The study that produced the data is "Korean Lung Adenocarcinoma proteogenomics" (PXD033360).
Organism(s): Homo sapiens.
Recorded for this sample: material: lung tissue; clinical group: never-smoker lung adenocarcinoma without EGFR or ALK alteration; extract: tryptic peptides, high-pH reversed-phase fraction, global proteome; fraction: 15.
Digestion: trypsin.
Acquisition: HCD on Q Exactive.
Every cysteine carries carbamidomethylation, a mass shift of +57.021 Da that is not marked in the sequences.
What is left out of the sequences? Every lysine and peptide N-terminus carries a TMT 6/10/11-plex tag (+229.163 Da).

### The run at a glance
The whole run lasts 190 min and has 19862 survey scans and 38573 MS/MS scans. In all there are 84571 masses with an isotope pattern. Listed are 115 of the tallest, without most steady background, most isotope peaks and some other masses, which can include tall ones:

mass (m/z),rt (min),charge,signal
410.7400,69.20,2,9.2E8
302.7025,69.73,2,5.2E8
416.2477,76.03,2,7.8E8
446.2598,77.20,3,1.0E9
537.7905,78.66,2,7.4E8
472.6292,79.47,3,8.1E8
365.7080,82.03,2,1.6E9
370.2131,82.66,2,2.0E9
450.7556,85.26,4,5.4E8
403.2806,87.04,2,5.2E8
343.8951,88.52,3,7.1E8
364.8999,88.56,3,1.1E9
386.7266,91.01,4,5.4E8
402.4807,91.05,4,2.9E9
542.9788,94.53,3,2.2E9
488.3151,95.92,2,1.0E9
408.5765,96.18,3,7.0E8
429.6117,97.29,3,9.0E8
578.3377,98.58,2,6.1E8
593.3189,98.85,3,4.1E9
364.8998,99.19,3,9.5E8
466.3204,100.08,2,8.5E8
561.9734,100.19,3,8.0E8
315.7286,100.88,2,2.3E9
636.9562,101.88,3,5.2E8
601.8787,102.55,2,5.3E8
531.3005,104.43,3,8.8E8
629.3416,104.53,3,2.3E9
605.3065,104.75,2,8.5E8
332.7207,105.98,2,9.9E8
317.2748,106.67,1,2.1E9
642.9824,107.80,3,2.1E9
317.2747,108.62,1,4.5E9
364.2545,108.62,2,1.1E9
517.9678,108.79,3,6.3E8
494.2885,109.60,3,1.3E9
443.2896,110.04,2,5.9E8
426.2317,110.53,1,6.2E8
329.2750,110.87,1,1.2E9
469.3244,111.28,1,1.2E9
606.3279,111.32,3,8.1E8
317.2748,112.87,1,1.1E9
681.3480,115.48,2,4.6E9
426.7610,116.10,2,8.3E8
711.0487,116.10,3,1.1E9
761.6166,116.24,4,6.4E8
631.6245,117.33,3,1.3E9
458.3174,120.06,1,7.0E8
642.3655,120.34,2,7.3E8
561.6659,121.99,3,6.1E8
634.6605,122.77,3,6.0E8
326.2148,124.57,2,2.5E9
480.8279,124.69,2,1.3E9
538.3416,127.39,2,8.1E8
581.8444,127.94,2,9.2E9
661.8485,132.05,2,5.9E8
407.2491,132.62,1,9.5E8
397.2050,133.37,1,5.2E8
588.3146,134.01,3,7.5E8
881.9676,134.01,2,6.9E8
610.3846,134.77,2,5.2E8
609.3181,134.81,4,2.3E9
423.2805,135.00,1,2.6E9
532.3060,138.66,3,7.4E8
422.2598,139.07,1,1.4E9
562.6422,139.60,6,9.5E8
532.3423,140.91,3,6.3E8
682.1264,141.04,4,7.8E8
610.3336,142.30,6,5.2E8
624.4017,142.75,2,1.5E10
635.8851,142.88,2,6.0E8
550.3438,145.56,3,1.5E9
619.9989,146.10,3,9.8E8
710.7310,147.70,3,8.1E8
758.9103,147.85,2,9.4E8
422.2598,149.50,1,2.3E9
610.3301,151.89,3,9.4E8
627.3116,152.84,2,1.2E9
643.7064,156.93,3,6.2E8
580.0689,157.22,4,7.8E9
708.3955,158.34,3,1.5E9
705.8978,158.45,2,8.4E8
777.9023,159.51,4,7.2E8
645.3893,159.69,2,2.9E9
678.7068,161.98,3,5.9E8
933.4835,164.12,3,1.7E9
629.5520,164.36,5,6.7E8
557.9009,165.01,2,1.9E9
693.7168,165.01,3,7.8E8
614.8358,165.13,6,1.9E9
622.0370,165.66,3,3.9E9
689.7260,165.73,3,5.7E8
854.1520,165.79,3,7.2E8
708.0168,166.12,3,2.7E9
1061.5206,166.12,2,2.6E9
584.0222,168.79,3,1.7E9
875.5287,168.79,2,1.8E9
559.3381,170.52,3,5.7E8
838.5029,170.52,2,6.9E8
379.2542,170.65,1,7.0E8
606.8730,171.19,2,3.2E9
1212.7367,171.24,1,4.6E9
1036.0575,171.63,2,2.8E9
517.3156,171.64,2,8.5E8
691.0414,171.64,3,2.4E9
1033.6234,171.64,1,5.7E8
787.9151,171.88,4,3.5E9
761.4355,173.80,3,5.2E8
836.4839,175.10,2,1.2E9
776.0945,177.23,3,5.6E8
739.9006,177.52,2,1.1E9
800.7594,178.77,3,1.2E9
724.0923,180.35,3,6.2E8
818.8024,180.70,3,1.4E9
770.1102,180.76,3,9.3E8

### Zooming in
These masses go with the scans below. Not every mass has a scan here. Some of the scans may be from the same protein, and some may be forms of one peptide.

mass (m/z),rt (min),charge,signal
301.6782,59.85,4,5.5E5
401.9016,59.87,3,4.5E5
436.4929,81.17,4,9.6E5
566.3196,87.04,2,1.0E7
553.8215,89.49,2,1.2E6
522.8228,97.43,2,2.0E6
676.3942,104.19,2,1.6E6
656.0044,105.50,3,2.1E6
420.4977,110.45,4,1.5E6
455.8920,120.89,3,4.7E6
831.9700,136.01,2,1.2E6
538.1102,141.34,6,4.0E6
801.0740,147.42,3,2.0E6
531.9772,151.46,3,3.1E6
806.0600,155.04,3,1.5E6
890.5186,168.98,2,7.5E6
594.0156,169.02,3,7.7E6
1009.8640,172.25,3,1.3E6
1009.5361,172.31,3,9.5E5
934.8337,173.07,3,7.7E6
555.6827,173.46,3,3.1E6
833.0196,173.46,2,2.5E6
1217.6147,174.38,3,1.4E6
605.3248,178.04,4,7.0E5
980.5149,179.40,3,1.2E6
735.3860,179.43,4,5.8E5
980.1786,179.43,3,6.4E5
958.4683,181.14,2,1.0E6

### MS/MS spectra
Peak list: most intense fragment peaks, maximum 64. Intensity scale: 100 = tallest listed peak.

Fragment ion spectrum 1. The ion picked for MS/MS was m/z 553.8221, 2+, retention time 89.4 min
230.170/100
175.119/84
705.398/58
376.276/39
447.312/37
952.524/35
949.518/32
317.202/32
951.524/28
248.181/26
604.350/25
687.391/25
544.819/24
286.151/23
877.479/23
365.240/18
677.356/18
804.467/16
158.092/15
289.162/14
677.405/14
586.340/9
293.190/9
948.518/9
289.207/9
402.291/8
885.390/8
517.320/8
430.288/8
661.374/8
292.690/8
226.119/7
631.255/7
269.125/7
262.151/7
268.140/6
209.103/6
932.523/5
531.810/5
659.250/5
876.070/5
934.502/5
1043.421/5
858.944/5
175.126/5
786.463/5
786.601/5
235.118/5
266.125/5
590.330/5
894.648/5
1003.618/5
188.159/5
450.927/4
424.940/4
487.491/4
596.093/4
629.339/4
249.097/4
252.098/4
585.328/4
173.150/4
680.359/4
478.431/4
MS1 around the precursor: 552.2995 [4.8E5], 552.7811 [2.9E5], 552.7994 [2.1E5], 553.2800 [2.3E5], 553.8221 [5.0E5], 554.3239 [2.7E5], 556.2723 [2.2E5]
Ranking:
1) SISSTVQR (very strong, 99%)
Annotation: 230.170 is whole tag, 175.119 is y1+, 705.398 is b5+, 317.202 is b1+, 604.350 is b4+, 687.391 is b5-H2O+, 544.819 is precursor-H2O++, 286.151 is y2-NH3+, 677.356 is y6+, 804.467 is b6+, 158.092 is y1-NH3+, 677.405 is a5+, 586.340 is b4-H2O+, 289.207 is a1+, 402.291 is a2+, 517.320 is b3+, 430.288 is b2+, 932.523 is b7+, 786.463 is b6-H2O+, 590.330 is y5+

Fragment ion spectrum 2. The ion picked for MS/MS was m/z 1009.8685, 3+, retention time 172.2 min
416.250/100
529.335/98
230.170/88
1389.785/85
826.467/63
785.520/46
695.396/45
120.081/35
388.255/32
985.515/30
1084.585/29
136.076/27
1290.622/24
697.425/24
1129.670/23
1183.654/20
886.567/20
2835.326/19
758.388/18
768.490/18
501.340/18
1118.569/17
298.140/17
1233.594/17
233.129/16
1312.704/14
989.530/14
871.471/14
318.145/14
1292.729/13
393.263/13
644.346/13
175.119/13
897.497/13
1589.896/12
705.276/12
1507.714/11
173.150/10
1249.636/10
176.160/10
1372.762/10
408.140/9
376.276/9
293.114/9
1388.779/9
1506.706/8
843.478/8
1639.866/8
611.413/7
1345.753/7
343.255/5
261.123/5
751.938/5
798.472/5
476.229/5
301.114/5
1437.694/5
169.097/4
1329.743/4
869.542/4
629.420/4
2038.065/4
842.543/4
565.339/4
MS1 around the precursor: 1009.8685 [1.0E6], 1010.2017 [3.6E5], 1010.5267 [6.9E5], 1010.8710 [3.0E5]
Ranking:
1) WLPAEYEDGFSLPYGWTPGVKR as its M+1 isotope (very strong, 99%)
Annotation: 416.250 is b1+, 529.335 is b2+, 230.170 is whole tag, 1389.785 is y10+, 826.467 is b5+, 785.520 is y5+, 695.396 is y10++, 120.081 is imm F, 388.255 is a1+, 136.076 is imm Y, 1290.622 is b9+, 697.425 is b4+, 1129.670 is y8+, 886.567 is y6+, 768.490 is y5-NH3+, 501.340 is a2+, 1118.569 is b7+, 298.140 is PAE internal, 1233.594 is b8+, 233.129 is PY-CO internal, 989.530 is b6+, 318.145 is PYG internal, 1292.729 is y9+, 393.263 is y5++, 175.119 is y1+, 897.497 is y14++, 1589.896 is y12+, 705.276 is PAEYED internal, 1507.714 is b11-H2O+ isotope, 1249.636 is y20++, 1372.762 is y10-NH3+, 408.140 is YED internal, 293.114 is EY internal, 1506.706 is b11-H2O+, 611.413 is PGVK internal, 261.123 is PY internal, 751.938 is y11++, 798.472 is a5+, 1437.694 is b10+, 169.097 is PA internal, 869.542 is y6-NH3+, 2038.065 is y16+, 565.339 is y8++

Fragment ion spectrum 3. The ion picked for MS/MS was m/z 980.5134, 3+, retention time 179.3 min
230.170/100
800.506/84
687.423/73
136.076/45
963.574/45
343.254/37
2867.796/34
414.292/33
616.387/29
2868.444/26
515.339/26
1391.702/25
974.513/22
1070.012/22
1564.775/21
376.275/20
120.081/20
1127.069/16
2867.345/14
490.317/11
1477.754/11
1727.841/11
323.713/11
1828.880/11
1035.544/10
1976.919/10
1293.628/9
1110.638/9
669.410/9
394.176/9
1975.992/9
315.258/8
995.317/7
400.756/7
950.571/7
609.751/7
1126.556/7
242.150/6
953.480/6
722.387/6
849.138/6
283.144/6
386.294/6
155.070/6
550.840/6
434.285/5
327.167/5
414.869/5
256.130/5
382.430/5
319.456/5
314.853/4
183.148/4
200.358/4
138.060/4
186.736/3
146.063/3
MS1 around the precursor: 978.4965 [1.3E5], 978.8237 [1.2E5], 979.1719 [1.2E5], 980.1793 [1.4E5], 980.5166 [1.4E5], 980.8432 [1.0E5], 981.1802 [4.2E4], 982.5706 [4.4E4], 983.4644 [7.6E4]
Ranking:
1) LATTALYFTYSALEEEMERNK as its M+1 isotope (very strong, 99%)
Annotation: 230.170 is whole tag, 800.506 is b6+, 687.423 is b5+, 136.076 is imm Y, 963.574 is b7+, 343.254 is b1+, 414.292 is b2+, 616.387 is b4+, 515.339 is b3+, 974.513 is precursor-NH3+++, 1070.012 is y15++, 1564.775 is y11+, 376.275 is y1+, 120.081 is imm F, 490.317 is y2+, 1477.754 is y10+, 1727.841 is y12+, 323.713 is y3++, 1828.880 is y13+, 1035.544 is y6+, 1293.628 is y8+, 1110.638 is b8+, 669.410 is b5-H2O+, 315.258 is a1+, 1126.556 is y16++, 386.294 is a2+

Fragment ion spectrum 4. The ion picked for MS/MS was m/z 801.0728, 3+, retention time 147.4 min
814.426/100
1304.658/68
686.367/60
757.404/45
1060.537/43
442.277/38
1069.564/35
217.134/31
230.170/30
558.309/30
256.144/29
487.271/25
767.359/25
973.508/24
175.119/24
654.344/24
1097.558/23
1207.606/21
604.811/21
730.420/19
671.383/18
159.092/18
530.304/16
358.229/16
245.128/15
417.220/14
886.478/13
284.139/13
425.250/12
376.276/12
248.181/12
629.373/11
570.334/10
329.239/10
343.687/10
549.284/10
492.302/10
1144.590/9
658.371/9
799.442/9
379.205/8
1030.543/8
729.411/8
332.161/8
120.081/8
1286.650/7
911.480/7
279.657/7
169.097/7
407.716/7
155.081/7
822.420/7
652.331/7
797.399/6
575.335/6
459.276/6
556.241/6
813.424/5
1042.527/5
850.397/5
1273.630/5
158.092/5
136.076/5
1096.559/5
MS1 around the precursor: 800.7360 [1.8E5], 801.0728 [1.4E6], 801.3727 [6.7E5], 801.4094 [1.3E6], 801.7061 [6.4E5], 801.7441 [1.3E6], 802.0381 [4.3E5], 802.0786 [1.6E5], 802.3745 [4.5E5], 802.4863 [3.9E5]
Ranking:
1) QEAQAGPWPFSSSQTQPAVR (very strong, 99%)
Annotation: 814.426 is b6+, 1304.658 is y12+, 686.367 is b4+, 757.404 is b5+, 1060.537 is y10+, 442.277 is y4+, 1069.564 is a8+, 217.134 is PF-CO internal, 230.170 is whole tag, 558.309 is b3+, 256.144 is PW-CO internal, 487.271 is b2+, 973.508 is y9+, 175.119 is y1+, 1097.558 is b8+, 1207.606 is y11+, 671.383 is y6+, 159.092 is imm W, 358.229 is b1+, 245.128 is PF internal, 886.478 is y8+, 284.139 is PW internal, 425.250 is y4-NH3+, 570.334 is y5+, 658.371 is a4+, 799.442 is y7+, 729.411 is a5+, 332.161 is PFS internal, 120.081 is imm F, 1286.650 is y12-H2O+, 911.480 is b7+, 169.097 is PA internal, 155.081 is GP internal, 797.399 is b6-NH3+, 459.276 is a2+, 1042.527 is y10-H2O+, 158.092 is y1-NH3+

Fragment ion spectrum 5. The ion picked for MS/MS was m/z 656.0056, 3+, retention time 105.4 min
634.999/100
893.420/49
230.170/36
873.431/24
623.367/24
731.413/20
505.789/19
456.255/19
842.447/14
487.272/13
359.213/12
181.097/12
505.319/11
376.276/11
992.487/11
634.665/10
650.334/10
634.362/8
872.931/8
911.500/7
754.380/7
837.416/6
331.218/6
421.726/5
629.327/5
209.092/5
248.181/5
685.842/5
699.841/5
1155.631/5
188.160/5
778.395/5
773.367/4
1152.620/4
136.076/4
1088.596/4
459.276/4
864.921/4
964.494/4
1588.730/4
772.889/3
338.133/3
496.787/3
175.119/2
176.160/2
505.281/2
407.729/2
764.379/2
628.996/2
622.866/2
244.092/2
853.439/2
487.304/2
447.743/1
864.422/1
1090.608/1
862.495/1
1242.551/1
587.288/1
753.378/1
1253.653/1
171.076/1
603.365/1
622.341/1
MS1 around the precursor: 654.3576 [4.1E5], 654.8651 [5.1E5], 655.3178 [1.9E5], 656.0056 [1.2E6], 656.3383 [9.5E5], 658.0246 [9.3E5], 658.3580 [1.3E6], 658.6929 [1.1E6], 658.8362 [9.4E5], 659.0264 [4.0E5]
Ranking: none found

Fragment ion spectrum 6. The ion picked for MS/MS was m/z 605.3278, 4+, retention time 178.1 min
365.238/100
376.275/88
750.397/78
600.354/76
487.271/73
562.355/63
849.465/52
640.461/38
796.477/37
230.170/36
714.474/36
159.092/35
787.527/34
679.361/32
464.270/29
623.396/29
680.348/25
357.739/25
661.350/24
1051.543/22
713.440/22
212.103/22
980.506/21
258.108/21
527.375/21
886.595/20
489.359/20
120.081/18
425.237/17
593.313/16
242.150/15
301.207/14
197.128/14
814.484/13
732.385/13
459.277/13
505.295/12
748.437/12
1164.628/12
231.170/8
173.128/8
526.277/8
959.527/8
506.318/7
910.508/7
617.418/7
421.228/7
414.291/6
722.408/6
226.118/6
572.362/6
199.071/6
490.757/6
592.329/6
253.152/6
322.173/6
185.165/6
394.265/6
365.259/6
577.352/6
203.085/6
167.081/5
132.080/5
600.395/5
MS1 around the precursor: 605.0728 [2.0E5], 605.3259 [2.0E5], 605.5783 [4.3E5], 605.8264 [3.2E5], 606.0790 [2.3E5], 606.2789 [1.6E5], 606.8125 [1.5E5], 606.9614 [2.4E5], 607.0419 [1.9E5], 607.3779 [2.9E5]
Ranking:
1) AGEIITVLDDSDPNWWK as its M+1 isotope (very strong, 99%)
Annotation: 376.275 is y1+, 600.354 is b4+, 487.271 is b3+, 562.355 is y2+, 796.477 is b6-H2O+, 230.170 is whole tag, 159.092 is imm W, 713.440 is b5+, 301.207 is b1+, 814.484 is b6+, 459.277 is a3+, 748.437 is y3+, 959.527 is y5+, 572.362 is a4+

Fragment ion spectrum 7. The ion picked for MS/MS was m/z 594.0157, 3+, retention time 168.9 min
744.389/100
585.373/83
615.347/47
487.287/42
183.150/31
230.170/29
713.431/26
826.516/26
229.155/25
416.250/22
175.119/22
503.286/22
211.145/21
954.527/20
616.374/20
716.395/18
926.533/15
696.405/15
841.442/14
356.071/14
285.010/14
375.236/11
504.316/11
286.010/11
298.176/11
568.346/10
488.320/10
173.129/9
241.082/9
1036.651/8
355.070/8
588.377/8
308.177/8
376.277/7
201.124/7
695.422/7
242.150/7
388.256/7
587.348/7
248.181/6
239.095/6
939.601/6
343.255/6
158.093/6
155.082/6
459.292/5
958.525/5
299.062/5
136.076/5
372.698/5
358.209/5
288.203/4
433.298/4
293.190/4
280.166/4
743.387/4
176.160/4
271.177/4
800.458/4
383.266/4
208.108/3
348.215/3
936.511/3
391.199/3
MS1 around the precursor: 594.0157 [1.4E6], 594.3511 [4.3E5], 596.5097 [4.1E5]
Ranking:
1) WAQEPLLQPLSLR (very strong, 99%)
Annotation: 744.389 is b4+, 585.373 is y5+, 615.347 is b3+, 487.287 is b2+, 183.150 is PL-CO internal, 230.170 is whole tag, 713.431 is y6+, 826.516 is y7+, 416.250 is b1+, 175.119 is y1+, 211.145 is PL internal, 954.527 is b6+, 716.395 is a4+, 926.533 is a6+, 696.405 is y6-NH3+, 841.442 is b5+, 375.236 is y3+, 298.176 is PLS internal, 568.346 is y5-NH3+, 488.320 is y4+, 173.129 is LS-CO internal, 1036.651 is y9+, 201.124 is LS internal, 695.422 is y6-H2O+, 242.150 is LQ internal, 388.256 is a1+, 587.348 is a3+, 939.601 is y8+, 158.093 is y1-NH3+, 459.292 is a2+, 358.209 is y3-NH3+, 288.203 is y2+, 293.190 is y5++, 280.166 is PLS-H2O internal, 271.177 is y2-NH3+, 348.215 is y6-H2O++, 936.511 is b6-H2O+

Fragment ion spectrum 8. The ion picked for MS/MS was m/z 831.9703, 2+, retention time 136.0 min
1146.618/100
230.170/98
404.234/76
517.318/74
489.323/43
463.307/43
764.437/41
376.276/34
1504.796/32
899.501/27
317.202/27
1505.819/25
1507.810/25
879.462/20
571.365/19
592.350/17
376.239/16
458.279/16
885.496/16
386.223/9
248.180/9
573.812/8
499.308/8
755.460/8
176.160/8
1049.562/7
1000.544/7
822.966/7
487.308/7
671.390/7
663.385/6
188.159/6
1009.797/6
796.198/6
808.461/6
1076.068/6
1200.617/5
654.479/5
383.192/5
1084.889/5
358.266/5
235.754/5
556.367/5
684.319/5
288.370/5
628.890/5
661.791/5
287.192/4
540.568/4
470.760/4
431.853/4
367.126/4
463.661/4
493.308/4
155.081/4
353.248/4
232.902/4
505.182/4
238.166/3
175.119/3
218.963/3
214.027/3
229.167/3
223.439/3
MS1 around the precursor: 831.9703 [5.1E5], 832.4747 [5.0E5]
Ranking:
1) SSLPGLDTAESK (very strong, 99%)
Annotation: 1146.618 is y9+, 230.170 is whole tag, 404.234 is b2+, 517.318 is b3+, 489.323 is a3+, 463.307 is y2+, 764.437 is y5+, 376.276 is y1+, 899.501 is b7+, 317.202 is b1+, 879.462 is y6+, 592.350 is y3+, 376.239 is a2+, 386.223 is b2-H2O+, 573.812 is y9++, 499.308 is b3-H2O+, 1049.562 is y8+, 1000.544 is b8+, 822.966 is precursor-H2O++, 671.390 is b5+, 663.385 is y4+, 1200.617 is b10+, 383.192 is PGLD internal, 358.266 is y1-H2O+, 155.081 is PG internal

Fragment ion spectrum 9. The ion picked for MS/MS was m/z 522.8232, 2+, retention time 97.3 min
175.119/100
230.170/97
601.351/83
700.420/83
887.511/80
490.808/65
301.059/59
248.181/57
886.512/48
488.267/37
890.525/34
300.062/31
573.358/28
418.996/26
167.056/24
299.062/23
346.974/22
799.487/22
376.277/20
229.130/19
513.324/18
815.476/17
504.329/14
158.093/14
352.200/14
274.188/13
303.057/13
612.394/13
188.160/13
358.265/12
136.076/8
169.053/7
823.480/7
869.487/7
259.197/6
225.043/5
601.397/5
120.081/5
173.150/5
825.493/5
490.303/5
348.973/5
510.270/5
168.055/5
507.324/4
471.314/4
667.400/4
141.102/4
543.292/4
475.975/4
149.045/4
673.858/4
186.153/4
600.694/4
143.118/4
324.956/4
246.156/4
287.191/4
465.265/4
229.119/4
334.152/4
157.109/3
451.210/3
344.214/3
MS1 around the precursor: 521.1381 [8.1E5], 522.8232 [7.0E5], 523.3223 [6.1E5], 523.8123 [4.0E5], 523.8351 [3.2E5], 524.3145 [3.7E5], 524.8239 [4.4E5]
Ranking:
1) GGSGIVVAR (strong, 85%)
2) none of these (very weak, 15%)
Annotation: 175.119 is y1+, 230.170 is whole tag, 601.351 is b5+, 700.420 is b6+, 488.267 is b4+, 573.358 is a5+, 799.487 is b7+, 229.130 is y2-NH3+, 158.093 is y1-NH3+, 259.197 is a1+, 246.156 is y2+, 287.191 is b1+, 157.109 is y1-H2O+, 344.214 is b2+

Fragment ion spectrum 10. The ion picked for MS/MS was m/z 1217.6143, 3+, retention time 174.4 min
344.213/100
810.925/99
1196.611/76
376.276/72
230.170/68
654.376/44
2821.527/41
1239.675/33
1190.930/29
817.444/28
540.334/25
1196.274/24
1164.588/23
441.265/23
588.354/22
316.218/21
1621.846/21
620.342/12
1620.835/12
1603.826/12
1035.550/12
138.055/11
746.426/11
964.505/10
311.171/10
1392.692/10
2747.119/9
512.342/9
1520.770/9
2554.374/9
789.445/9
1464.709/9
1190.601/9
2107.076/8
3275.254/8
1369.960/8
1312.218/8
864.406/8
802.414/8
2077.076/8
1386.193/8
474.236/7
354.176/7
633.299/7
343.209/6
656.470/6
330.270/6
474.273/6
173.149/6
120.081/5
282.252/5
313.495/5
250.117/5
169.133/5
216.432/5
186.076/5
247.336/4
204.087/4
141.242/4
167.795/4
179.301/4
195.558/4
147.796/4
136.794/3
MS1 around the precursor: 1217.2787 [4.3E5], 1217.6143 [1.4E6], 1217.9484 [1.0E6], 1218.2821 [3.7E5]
Ranking:
1) NPVNYFAEVEQIAFDPSNM(+15.99)PPGIEASPDK (strong, 90%)
Annotation: 344.213 is b1+, 1196.611 is precursor-CH4SO+++ isotope, 376.276 is y1+, 230.170 is whole tag, 654.376 is b4+, 1239.675 is y10+, 817.444 is b5+, 540.334 is b3+, 1196.274 is precursor-CH4SO+++, 1164.588 is b8+, 441.265 is b2+, 588.354 is y3+, 316.218 is a1+, 1621.846 is y14-CH4SO+ isotope, 620.342 is y10++, 1620.835 is y14-CH4SO+, 1035.550 is b7+, 746.426 is y5+, 964.505 is b6+, 311.171 is PVN internal, 1392.692 is b10+, 512.342 is a3+, 1520.770 is b11+, 789.445 is a5+, 474.236 is PVNY internal, 474.273 is y2-NH3+, 120.081 is imm F

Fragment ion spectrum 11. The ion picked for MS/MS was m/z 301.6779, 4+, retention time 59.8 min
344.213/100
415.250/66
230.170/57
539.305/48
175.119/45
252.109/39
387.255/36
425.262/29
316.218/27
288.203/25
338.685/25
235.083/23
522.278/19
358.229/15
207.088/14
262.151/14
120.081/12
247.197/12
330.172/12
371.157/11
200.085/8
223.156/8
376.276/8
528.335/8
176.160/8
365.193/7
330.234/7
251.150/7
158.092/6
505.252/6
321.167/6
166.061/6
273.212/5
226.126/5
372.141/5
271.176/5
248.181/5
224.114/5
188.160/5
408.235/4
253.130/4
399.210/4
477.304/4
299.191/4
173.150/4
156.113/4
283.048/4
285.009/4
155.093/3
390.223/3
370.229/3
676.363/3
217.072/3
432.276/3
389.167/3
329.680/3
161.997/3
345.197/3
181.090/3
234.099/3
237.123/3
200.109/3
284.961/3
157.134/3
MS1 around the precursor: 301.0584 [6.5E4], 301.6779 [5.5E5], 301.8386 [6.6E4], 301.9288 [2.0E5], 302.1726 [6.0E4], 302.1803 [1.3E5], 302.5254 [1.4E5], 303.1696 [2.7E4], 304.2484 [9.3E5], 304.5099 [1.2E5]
Ranking:
1) NAIHNHIR (very strong, 99%)
Annotation: 344.213 is b1+, 415.250 is b2+, 230.170 is whole tag, 539.305 is y4+, 175.119 is y1+, 252.109 is HN internal, 387.255 is a2+, 425.262 is y3+, 316.218 is a1+, 288.203 is y2+, 338.685 is y5++, 522.278 is y4-NH3+, 330.172 is y5-NH3++, 223.156 is IH-CO internal, 528.335 is b3+, 365.193 is IHN internal, 251.150 is IH internal, 158.092 is y1-NH3+, 226.126 is y5+++, 271.176 is y2-NH3+, 224.114 is HN-CO internal, 408.235 is y3-NH3+, 390.223 is b5++, 676.363 is y5+, 389.167 is HNH internal

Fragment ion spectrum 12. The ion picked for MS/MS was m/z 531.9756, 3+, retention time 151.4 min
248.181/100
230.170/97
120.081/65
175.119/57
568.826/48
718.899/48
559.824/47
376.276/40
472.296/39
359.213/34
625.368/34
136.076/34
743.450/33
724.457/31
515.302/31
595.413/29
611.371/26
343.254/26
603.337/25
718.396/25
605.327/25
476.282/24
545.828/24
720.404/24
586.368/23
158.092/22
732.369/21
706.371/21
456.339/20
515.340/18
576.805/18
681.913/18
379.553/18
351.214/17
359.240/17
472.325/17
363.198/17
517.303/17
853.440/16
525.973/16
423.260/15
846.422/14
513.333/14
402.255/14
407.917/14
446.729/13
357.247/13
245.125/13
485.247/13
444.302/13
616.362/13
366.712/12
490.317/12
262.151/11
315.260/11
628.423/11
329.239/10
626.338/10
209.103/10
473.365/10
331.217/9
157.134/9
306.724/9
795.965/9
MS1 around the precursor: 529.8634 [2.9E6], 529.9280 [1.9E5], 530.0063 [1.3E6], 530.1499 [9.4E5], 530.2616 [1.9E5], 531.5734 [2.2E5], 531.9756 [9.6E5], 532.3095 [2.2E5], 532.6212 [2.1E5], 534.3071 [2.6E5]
Ranking:
1) ILREFTEITSR (very strong, 99%)
Annotation: 230.170 is whole tag, 120.081 is imm F, 175.119 is y1+, 559.824 is b7++, 724.457 is b4-NH3+, 595.413 is b3-NH3+, 343.254 is b1+, 605.327 is y5+, 476.282 is y4+, 158.092 is y1-NH3+, 706.371 is y6+, 456.339 is b2+, 363.198 is y3+, 853.440 is y7+, 525.973 is precursor-H2O+++, 245.125 is y2-NH3+, 616.362 is b8++, 262.151 is y2+, 315.260 is a1+, 626.338 is y10++, 306.724 is b3++

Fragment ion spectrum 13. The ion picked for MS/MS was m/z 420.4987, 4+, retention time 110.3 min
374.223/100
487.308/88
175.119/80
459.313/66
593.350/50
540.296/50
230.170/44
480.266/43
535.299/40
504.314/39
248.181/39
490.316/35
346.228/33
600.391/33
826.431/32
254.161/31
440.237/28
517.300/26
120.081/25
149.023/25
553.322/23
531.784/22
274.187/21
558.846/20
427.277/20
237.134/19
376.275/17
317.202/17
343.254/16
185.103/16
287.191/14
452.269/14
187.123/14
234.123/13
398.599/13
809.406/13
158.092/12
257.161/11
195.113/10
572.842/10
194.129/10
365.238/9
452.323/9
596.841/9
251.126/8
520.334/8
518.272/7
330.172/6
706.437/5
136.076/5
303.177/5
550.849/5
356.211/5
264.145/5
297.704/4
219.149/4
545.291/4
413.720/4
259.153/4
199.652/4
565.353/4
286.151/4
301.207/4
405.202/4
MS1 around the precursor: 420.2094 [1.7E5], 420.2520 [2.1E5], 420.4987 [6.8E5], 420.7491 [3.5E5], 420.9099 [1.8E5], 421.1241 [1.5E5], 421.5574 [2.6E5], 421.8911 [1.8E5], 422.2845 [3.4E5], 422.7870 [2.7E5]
Ranking:
1) GSLLPRPGHNFVR (very strong, 99%)
Annotation: 374.223 is b2+, 487.308 is b3+, 175.119 is y1+, 459.313 is a3+, 540.296 is y9++, 230.170 is whole tag, 535.299 is y4+, 504.314 is b8++, 346.228 is a2+, 600.391 is b4+, 826.431 is y7+, 254.161 is PR internal, 120.081 is imm F, 531.784 is y9-NH3++, 274.187 is y2+, 427.277 is b6++, 287.191 is b1+, 809.406 is y7-NH3+, 158.092 is y1-NH3+, 257.161 is y2-NH3+, 572.842 is b9++, 596.841 is y10++, 518.272 is y4-NH3+, 356.211 is b2-H2O+, 545.291 is PRPGH internal, 413.720 is y7++, 405.202 is y7-NH3++

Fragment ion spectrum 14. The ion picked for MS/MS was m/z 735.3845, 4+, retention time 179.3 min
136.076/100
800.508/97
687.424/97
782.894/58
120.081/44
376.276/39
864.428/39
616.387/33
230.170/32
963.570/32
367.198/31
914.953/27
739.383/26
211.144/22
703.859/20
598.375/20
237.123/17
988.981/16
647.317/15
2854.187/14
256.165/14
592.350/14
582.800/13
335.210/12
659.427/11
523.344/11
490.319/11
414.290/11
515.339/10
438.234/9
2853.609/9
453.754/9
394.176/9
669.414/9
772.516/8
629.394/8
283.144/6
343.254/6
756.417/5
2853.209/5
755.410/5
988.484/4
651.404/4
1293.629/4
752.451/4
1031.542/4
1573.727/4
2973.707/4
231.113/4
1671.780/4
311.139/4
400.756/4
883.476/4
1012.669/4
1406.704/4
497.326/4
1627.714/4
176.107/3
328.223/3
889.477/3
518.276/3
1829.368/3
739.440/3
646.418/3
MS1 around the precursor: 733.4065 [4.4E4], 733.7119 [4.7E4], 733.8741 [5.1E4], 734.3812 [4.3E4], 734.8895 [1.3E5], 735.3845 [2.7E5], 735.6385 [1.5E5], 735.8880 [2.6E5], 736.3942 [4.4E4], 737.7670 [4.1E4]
Ranking:
1) LATTALYFTYSALEEEMERNK (very strong, 99%)
Annotation: 136.076 is imm Y, 800.508 is b6+, 687.424 is b5+, 782.894 is y11++, 120.081 is imm F, 376.276 is y1+, 864.428 is y12++, 616.387 is b4+, 230.170 is whole tag, 963.570 is b7+, 914.953 is y13++, 739.383 is y10++, 703.859 is y9++, 598.375 is b4-H2O+, 647.317 is y8++, 582.800 is y7++, 659.427 is a5+, 490.319 is y2+, 414.290 is b2+, 515.339 is b3+, 453.754 is y5++, 669.414 is b5-H2O+, 772.516 is a6+, 629.394 is y3-NH3+, 283.144 is YF-CO internal, 343.254 is b1+, 988.484 is y14++, 1293.629 is y8+, 311.139 is YF internal, 1406.704 is y9+, 497.326 is b3-H2O+, 889.477 is y5-NH3+, 518.276 is y6++, 646.418 is y3+

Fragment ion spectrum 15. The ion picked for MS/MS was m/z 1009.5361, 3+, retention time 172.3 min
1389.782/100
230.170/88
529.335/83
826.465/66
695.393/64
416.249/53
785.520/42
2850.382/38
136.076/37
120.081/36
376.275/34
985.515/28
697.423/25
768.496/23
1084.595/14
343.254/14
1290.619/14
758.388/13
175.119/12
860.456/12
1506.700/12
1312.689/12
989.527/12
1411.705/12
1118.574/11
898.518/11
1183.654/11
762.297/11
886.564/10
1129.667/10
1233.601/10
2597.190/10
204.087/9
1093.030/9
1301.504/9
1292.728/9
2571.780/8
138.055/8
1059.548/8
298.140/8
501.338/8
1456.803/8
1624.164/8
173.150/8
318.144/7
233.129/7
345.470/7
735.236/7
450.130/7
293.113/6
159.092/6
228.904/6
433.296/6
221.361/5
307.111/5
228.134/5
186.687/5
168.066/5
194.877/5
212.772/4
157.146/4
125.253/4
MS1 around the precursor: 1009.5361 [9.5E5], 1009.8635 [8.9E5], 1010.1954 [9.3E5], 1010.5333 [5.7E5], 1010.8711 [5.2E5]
Ranking:
1) WLPAEYEDGFSLPYGWTPGVKR (very strong, 99%)
Annotation: 1389.782 is y10+, 230.170 is whole tag, 529.335 is b2+, 826.465 is b5+, 695.393 is y10++, 416.249 is b1+, 785.520 is y5+, 136.076 is imm Y, 120.081 is imm F, 697.423 is b4+, 768.496 is y5-NH3+, 1290.619 is b9+, 175.119 is y1+, 1506.700 is b11-H2O+, 989.527 is b6+, 1118.574 is b7+, 886.564 is y6+, 1129.667 is y8+, 1233.601 is b8+, 1292.728 is y9+, 298.140 is PAE internal, 501.338 is a2+, 318.144 is PYG internal, 293.113 is EY internal, 159.092 is imm W

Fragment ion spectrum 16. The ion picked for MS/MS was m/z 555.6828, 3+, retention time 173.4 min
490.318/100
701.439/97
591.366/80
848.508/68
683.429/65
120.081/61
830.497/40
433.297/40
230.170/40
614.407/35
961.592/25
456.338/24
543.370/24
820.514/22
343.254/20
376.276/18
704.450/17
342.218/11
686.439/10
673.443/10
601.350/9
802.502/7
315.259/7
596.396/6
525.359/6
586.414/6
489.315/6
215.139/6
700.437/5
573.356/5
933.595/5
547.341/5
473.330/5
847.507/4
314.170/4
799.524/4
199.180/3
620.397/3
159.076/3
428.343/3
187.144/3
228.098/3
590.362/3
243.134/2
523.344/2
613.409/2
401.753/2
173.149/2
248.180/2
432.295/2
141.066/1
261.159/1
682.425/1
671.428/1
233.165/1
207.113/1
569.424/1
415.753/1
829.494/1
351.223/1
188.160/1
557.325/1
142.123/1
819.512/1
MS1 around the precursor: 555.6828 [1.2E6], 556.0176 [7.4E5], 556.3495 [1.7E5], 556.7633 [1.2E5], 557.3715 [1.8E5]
Ranking:
1) LLSASFLLTGGK (very strong, 99%)
Annotation: 490.318 is y3+, 701.439 is b5+, 591.366 is y4+, 848.508 is b6+, 683.429 is b5-H2O+, 120.081 is imm F, 830.497 is b6-H2O+, 433.297 is y2+, 230.170 is whole tag, 614.407 is b4+, 961.592 is b7+, 456.338 is b2+, 543.370 is b3+, 820.514 is a6+, 343.254 is b1+, 376.276 is y1+, 704.450 is y5+, 686.439 is y5-H2O+, 673.443 is a5+, 315.259 is a1+, 596.396 is b4-H2O+, 525.359 is b3-H2O+, 586.414 is a4+, 215.139 is LT internal, 573.356 is y4-H2O+, 933.595 is a7+, 799.524 is y6-H2O+, 159.076 is SA internal, 428.343 is a2+, 187.144 is LT-CO internal, 141.066 is SA-H2O internal, 261.159 is FL internal, 233.165 is FL-CO internal

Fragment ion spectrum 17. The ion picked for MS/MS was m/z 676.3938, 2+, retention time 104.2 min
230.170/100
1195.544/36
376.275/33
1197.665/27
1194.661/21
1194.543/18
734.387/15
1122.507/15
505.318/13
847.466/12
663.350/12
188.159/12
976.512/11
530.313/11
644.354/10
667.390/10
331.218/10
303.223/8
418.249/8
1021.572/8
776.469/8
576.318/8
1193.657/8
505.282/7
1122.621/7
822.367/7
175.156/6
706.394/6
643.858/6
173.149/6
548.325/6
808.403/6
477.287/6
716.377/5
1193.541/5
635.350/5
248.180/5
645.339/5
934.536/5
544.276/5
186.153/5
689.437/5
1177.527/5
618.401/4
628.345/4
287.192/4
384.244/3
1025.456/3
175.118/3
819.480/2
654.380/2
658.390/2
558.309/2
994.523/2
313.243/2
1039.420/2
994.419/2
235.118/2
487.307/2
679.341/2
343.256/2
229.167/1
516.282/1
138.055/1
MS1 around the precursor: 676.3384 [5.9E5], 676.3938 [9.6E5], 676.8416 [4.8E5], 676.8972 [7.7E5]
Ranking:
1) TSSASALEK (very strong, 99%)
Annotation: 230.170 is whole tag, 376.275 is y1+, 734.387 is b6+, 505.318 is y2+, 847.466 is b7+, 663.350 is b5+, 976.512 is b8+, 667.390 is precursor-H2O++, 331.218 is b1+, 303.223 is a1+, 418.249 is b2+, 1021.572 is y8+, 776.469 is y5+, 576.318 is b4+, 505.282 is b3+, 706.394 is a6+, 548.325 is a4+, 477.287 is a3+, 716.377 is b6-H2O+, 645.339 is b5-H2O+, 934.536 is y7+, 689.437 is y4+, 618.401 is y3+, 819.480 is a7+, 558.309 is b4-H2O+, 487.307 is y2-H2O+

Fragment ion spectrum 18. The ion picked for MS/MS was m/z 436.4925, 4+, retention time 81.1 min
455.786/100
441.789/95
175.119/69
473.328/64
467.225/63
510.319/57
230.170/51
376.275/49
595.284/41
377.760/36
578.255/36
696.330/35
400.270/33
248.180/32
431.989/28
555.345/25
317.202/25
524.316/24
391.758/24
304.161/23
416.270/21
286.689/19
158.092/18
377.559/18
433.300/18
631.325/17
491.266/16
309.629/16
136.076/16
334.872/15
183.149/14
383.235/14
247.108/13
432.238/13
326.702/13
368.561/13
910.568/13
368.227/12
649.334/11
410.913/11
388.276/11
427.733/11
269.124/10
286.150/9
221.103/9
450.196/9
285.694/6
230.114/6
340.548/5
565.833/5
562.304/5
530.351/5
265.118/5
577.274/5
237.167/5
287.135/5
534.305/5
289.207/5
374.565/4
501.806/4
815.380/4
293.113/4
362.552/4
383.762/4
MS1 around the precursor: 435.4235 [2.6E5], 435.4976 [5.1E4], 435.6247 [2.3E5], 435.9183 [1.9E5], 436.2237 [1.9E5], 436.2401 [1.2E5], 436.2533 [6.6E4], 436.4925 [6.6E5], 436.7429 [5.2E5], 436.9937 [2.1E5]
Ranking:
1) SVRPLQHTQYER (very strong, 99%)
Annotation: 455.786 is b6++, 175.119 is y1+, 467.225 is y3+, 230.170 is whole tag, 595.284 is y4+, 578.255 is y4-NH3+, 696.330 is y5+, 431.989 is precursor-H2O++++, 555.345 is b3-NH3+, 317.202 is b1+, 524.316 is b7++, 391.758 is b5++, 304.161 is y2+, 416.270 is b2+, 286.689 is b3++, 158.092 is y1-NH3+, 136.076 is imm Y, 432.238 is precursor-NH3++++, 326.702 is b4-NH3++, 910.568 is b6+, 388.276 is a2+, 286.150 is y2-H2O+, 450.196 is y3-NH3+, 230.114 is TQ internal, 565.833 is b8-H2O++, 265.118 is YE-CO internal, 577.274 is y4-H2O+, 287.135 is y2-NH3+, 289.207 is a1+, 815.380 is y6-H2O+, 293.113 is YE internal

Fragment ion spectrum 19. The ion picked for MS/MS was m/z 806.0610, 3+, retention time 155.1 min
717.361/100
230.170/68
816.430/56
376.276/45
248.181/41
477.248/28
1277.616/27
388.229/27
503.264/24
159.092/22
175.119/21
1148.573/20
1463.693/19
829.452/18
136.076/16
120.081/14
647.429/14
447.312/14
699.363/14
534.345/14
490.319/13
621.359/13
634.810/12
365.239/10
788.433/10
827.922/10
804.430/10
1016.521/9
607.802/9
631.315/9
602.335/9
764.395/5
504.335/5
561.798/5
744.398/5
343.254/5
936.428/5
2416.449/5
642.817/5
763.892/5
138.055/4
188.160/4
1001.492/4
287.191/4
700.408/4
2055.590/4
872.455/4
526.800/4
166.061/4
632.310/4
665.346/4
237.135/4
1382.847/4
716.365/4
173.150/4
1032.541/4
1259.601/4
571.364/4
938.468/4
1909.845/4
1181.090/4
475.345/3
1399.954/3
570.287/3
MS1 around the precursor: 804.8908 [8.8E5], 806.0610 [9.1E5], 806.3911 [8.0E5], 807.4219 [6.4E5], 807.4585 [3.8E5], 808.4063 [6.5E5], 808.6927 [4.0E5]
Ranking:
1) GTDVDVHWEFEQIQDNVR (very strong, 99%)
Annotation: 717.361 is b5+, 230.170 is whole tag, 816.430 is b6+, 477.248 is b7++, 1277.616 is y10+, 388.229 is y3+, 503.264 is b3+, 159.092 is imm W, 175.119 is y1+, 1148.573 is y9+, 1463.693 is y11+, 120.081 is imm F, 634.810 is b9++, 788.433 is a6+, 631.315 is y5+, 602.335 is b4+, 744.398 is y6+, 1001.492 is y8+, 287.191 is b1+, 872.455 is y7+, 237.135 is VH internal, 1259.601 is y10-H2O+, 570.287 is b8++

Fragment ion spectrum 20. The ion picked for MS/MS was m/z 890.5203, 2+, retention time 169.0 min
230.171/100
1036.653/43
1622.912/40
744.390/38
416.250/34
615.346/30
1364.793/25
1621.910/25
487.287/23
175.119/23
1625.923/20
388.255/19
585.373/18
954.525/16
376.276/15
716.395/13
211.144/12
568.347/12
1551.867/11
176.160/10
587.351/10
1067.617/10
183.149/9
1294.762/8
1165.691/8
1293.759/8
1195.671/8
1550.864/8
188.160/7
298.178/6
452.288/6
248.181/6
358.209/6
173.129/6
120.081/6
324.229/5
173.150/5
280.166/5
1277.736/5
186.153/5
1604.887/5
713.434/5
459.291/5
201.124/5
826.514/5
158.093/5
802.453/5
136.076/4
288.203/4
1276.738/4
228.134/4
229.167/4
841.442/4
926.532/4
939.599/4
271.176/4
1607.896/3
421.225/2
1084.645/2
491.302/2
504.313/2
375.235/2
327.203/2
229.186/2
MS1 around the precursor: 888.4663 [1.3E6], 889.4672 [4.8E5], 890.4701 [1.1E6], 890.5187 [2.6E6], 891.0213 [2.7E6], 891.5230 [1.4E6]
The same neutral mass as scan 7, at another charge and at about the same time. The peaks in common include scan 7's y1+, y2+, y3+, y5+, y6+, y7+, y8+ and y9+.
Ranking:
1) WAQEPLLQPLSLR (very strong, 99%)
Annotation: 230.171 is whole tag, 1036.653 is y9+, 744.390 is b4+, 416.250 is b1+, 615.346 is b3+, 1364.793 is y12+, 487.287 is b2+, 175.119 is y1+, 388.255 is a1+, 585.373 is y5+, 954.525 is b6+, 716.395 is a4+, 211.144 is PL internal, 568.347 is y5-NH3+, 587.351 is a3+, 1067.617 is b7+, 183.149 is PL-CO internal, 1294.762 is y11+ isotope, 1165.691 is y10+, 1293.759 is y11+, 1195.671 is b8+, 298.178 is PLS internal, 452.288 is PLLQ internal, 358.209 is y3-NH3+, 173.129 is LS-CO internal, 324.229 is PLL internal, 280.166 is PLS-H2O internal, 1277.736 is y11-NH3+ isotope, 713.434 is y6+, 459.291 is a2+, 201.124 is LS internal, 826.514 is y7+, 158.093 is y1-NH3+, 288.203 is y2+, 1276.738 is y11-NH3+, 841.442 is b5+, 926.532 is a6+, 939.599 is y8+, 271.176 is y2-NH3+, 375.235 is y3+

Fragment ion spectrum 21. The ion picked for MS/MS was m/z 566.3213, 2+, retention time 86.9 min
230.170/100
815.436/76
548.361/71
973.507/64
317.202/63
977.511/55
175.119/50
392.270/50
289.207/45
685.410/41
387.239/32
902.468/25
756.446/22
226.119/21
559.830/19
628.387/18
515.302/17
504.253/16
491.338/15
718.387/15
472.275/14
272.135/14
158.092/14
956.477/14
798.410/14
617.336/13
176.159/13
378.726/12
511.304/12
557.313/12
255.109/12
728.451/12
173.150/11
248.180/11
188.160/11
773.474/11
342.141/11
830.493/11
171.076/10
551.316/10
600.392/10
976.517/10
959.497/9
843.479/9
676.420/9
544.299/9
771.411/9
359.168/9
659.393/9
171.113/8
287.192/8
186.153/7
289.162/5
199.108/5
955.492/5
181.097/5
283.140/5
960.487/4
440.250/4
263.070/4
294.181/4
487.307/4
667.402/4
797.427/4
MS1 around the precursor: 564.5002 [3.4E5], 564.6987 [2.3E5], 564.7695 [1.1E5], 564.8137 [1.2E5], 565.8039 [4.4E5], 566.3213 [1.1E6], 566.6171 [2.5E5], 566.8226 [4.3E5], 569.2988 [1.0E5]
Ranking:
1) SPTLGASNR (very strong, 99%)
Annotation: 230.170 is whole tag, 815.436 is y8+, 317.202 is b1+, 175.119 is y1+, 289.207 is a1+, 685.410 is b5+, 756.446 is b6+, 628.387 is b4+, 515.302 is b3+, 504.253 is y5+, 718.387 is y7+, 272.135 is y2-NH3+, 158.092 is y1-NH3+, 798.410 is y8-NH3+, 617.336 is y6+, 557.313 is precursor-H2O++, 728.451 is a6+, 600.392 is a4+, 843.479 is b7+, 359.168 is y3-NH3+, 289.162 is y2+, 440.250 is PTLGA internal, 487.307 is a3+, 667.402 is b5-H2O+, 797.427 is y8-H2O+

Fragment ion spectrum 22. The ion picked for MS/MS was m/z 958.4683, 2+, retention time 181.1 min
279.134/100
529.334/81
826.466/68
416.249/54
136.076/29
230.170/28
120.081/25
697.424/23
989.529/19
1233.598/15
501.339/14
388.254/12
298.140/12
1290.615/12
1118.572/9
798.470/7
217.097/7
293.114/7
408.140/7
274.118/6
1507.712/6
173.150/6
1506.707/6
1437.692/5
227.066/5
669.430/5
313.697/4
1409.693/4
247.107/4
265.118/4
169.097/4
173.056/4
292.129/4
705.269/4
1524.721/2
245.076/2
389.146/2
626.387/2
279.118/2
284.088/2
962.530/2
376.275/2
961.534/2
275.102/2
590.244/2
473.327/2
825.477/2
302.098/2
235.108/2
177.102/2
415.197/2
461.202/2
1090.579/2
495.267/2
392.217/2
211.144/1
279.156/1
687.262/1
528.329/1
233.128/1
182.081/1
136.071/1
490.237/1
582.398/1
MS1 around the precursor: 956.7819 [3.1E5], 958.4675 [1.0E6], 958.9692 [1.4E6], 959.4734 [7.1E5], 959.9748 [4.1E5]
Relative to scan 15, the neutral mass is about 1110.66 Da lighter. The peaks in common include scan 15's b1+, b2+, b4+, b5+, b6+, b7+, b8+ and b9+.
Ranking:
1) WLPAEYEDGFSLPY (very strong, 99%)
Annotation: 279.134 is y2+, 529.334 is b2+, 826.466 is b5+, 416.249 is b1+, 136.076 is imm Y, 230.170 is whole tag, 120.081 is imm F, 697.424 is b4+, 989.529 is b6+, 1233.598 is b8+, 501.339 is a2+, 388.254 is a1+, 298.140 is PAE internal, 1290.615 is b9+, 1118.572 is b7+, 798.470 is a5+, 217.097 is FS-H2O internal, 293.114 is EY internal, 408.140 is YED internal, 274.118 is GFS-H2O internal, 1507.712 is b11-H2O+ isotope, 1506.707 is b11-H2O+, 1437.692 is b10+, 227.066 is ED-H2O internal, 669.430 is a4+, 1409.693 is a10+, 265.118 is EY-CO internal, 169.097 is PA internal, 173.056 is DG internal, 292.129 is GFS internal, 705.269 is PAEYED internal, 1524.721 is b11+, 245.076 is ED internal, 626.387 is b3+, 284.088 is EDG-H2O internal, 962.530 is a6+ isotope, 961.534 is a6+, 275.102 is EY-H2O internal, 590.244 is PAEYE internal, 302.098 is EDG internal, 235.108 is FS internal, 461.202 is PAEY internal, 1090.579 is a7+, 392.217 is y3+, 211.144 is LP internal, 182.081 is y1+

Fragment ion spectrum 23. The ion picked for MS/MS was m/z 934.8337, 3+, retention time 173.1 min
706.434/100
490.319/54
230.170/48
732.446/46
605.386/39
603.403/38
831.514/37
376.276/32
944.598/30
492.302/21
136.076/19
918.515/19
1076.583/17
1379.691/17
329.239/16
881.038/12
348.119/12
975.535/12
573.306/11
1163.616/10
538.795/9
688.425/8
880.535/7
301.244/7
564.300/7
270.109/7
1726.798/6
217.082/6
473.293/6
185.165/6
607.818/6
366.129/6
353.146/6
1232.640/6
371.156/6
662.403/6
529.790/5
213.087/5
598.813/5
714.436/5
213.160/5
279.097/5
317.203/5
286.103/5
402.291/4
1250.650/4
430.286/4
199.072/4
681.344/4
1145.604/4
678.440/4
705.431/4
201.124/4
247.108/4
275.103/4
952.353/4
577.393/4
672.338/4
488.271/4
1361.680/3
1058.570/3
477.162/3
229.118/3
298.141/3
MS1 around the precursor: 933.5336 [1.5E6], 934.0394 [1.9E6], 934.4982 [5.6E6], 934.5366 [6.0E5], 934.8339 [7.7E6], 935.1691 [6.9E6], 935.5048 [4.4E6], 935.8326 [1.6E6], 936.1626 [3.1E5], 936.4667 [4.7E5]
Ranking:
1) VYLTPDGTSSEYDSILVEINK as its M+1 isotope (very strong, 99%)
Annotation: 706.434 is b4+, 490.319 is y2+, 230.170 is whole tag, 732.446 is y4+, 605.386 is b3+, 603.403 is y3+, 831.514 is y5+, 376.276 is y1+, 944.598 is y6+, 492.302 is b2+, 136.076 is imm Y, 918.515 is b6+, 1076.583 is b8+, 1379.691 is b11+, 329.239 is b1+, 348.119 is YDS-H2O internal, 975.535 is b7+, 1163.616 is b9+, 688.425 is b4-H2O+, 301.244 is a1+, 270.109 is PDG internal, 1726.798 is b14-H2O+, 217.082 is SE internal, 473.293 is y2-NH3+, 185.165 is LV-CO internal, 366.129 is YDS internal, 1232.640 is b10-H2O+, 371.156 is TPDG internal, 213.087 is PD internal, 714.436 is y4-H2O+, 213.160 is LV internal, 279.097 is YD internal, 1250.650 is b10+, 199.072 is SE-H2O internal, 1145.604 is b9-H2O+, 678.440 is a4+, 201.124 is SI internal, 577.393 is a3+, 1361.680 is b11-H2O+, 1058.570 is b8-H2O+, 229.118 is VE internal

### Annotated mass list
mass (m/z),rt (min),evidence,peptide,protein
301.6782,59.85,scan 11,NAIHNHIR,HTT
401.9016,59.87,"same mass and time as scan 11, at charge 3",NAIHNHIR,HTT
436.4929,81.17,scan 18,SVRPLQHTQYER,DDOST
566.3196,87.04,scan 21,SPTLGASNR,MPO
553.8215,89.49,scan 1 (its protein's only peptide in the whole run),SISSTVQR,RHBDF2 (or a close relative) (rests on one peptide)
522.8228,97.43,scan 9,GGSGIVVAR,SH3YL1
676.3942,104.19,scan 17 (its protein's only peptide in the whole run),TSSASALEK,SETDB1 (rests on one peptide)
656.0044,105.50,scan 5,unassigned,-
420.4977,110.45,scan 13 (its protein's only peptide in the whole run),GSLLPRPGHNFVR,YIPF2 (rests on one peptide)
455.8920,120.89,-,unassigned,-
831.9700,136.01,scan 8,SSLPGLDTAESK,C16orf89
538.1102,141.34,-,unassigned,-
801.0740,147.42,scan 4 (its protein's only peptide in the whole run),QEAQAGPWPFSSSQTQPAVR,DAB2 (rests on one peptide)
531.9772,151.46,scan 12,ILREFTEITSR,SH3YL1
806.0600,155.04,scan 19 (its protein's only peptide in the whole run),GTDVDVHWEFEQIQDNVR,SLC2A6 (rests on one peptide)
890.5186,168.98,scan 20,WAQEPLLQPLSLR,C16orf89
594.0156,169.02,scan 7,WAQEPLLQPLSLR,C16orf89
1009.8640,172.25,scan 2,WLPAEYEDGFSLPYGWTPGVKR as its M+1 isotope,MPO
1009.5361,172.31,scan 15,WLPAEYEDGFSLPYGWTPGVKR,MPO
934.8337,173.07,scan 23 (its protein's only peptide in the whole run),VYLTPDGTSSEYDSILVEINK as its M+1 isotope,PLXNB2 (rests on one peptide)
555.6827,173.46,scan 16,LLSASFLLTGGK,HTT
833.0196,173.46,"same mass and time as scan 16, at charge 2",LLSASFLLTGGK,HTT
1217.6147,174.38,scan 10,NPVNYFAEVEQIAFDPSNM(+15.99)PPGIEASPDK,CAT
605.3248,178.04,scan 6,AGEIITVLDDSDPNWWK as its M+1 isotope,STAM
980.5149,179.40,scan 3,LATTALYFTYSALEEEMERNK as its M+1 isotope,HMOX2
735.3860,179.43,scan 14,LATTALYFTYSALEEEMERNK,HMOX2
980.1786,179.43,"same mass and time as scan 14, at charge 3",LATTALYFTYSALEEEMERNK,HMOX2
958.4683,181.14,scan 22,WLPAEYEDGFSLPY,MPO

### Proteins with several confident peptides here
- Scans 2, 15, 21 and 22: 3 peptides of Myeloperoxidase (MPO, P05164). These scans cover residues 185-193 and 198-219 of its 745 residues.
- Scans 7, 8 and 20: 2 peptides of UPF0764 protein C16orf89 (C16orf89, Q6UX73). These scans cover residues 21-32 and 79-91 of its 402 residues.
- Scans 9 and 12: 2 peptides of SH3 domain-containing YSC84-like protein 1 (SH3YL1, Q96HL8). These scans cover residues 19-29 and 63-71 of its 342 residues.
- Scans 11 and 16: 2 peptides of Huntingtin (HTT, P42858). These scans cover residues 687-698 and 1416-1423 of its 3142 residues.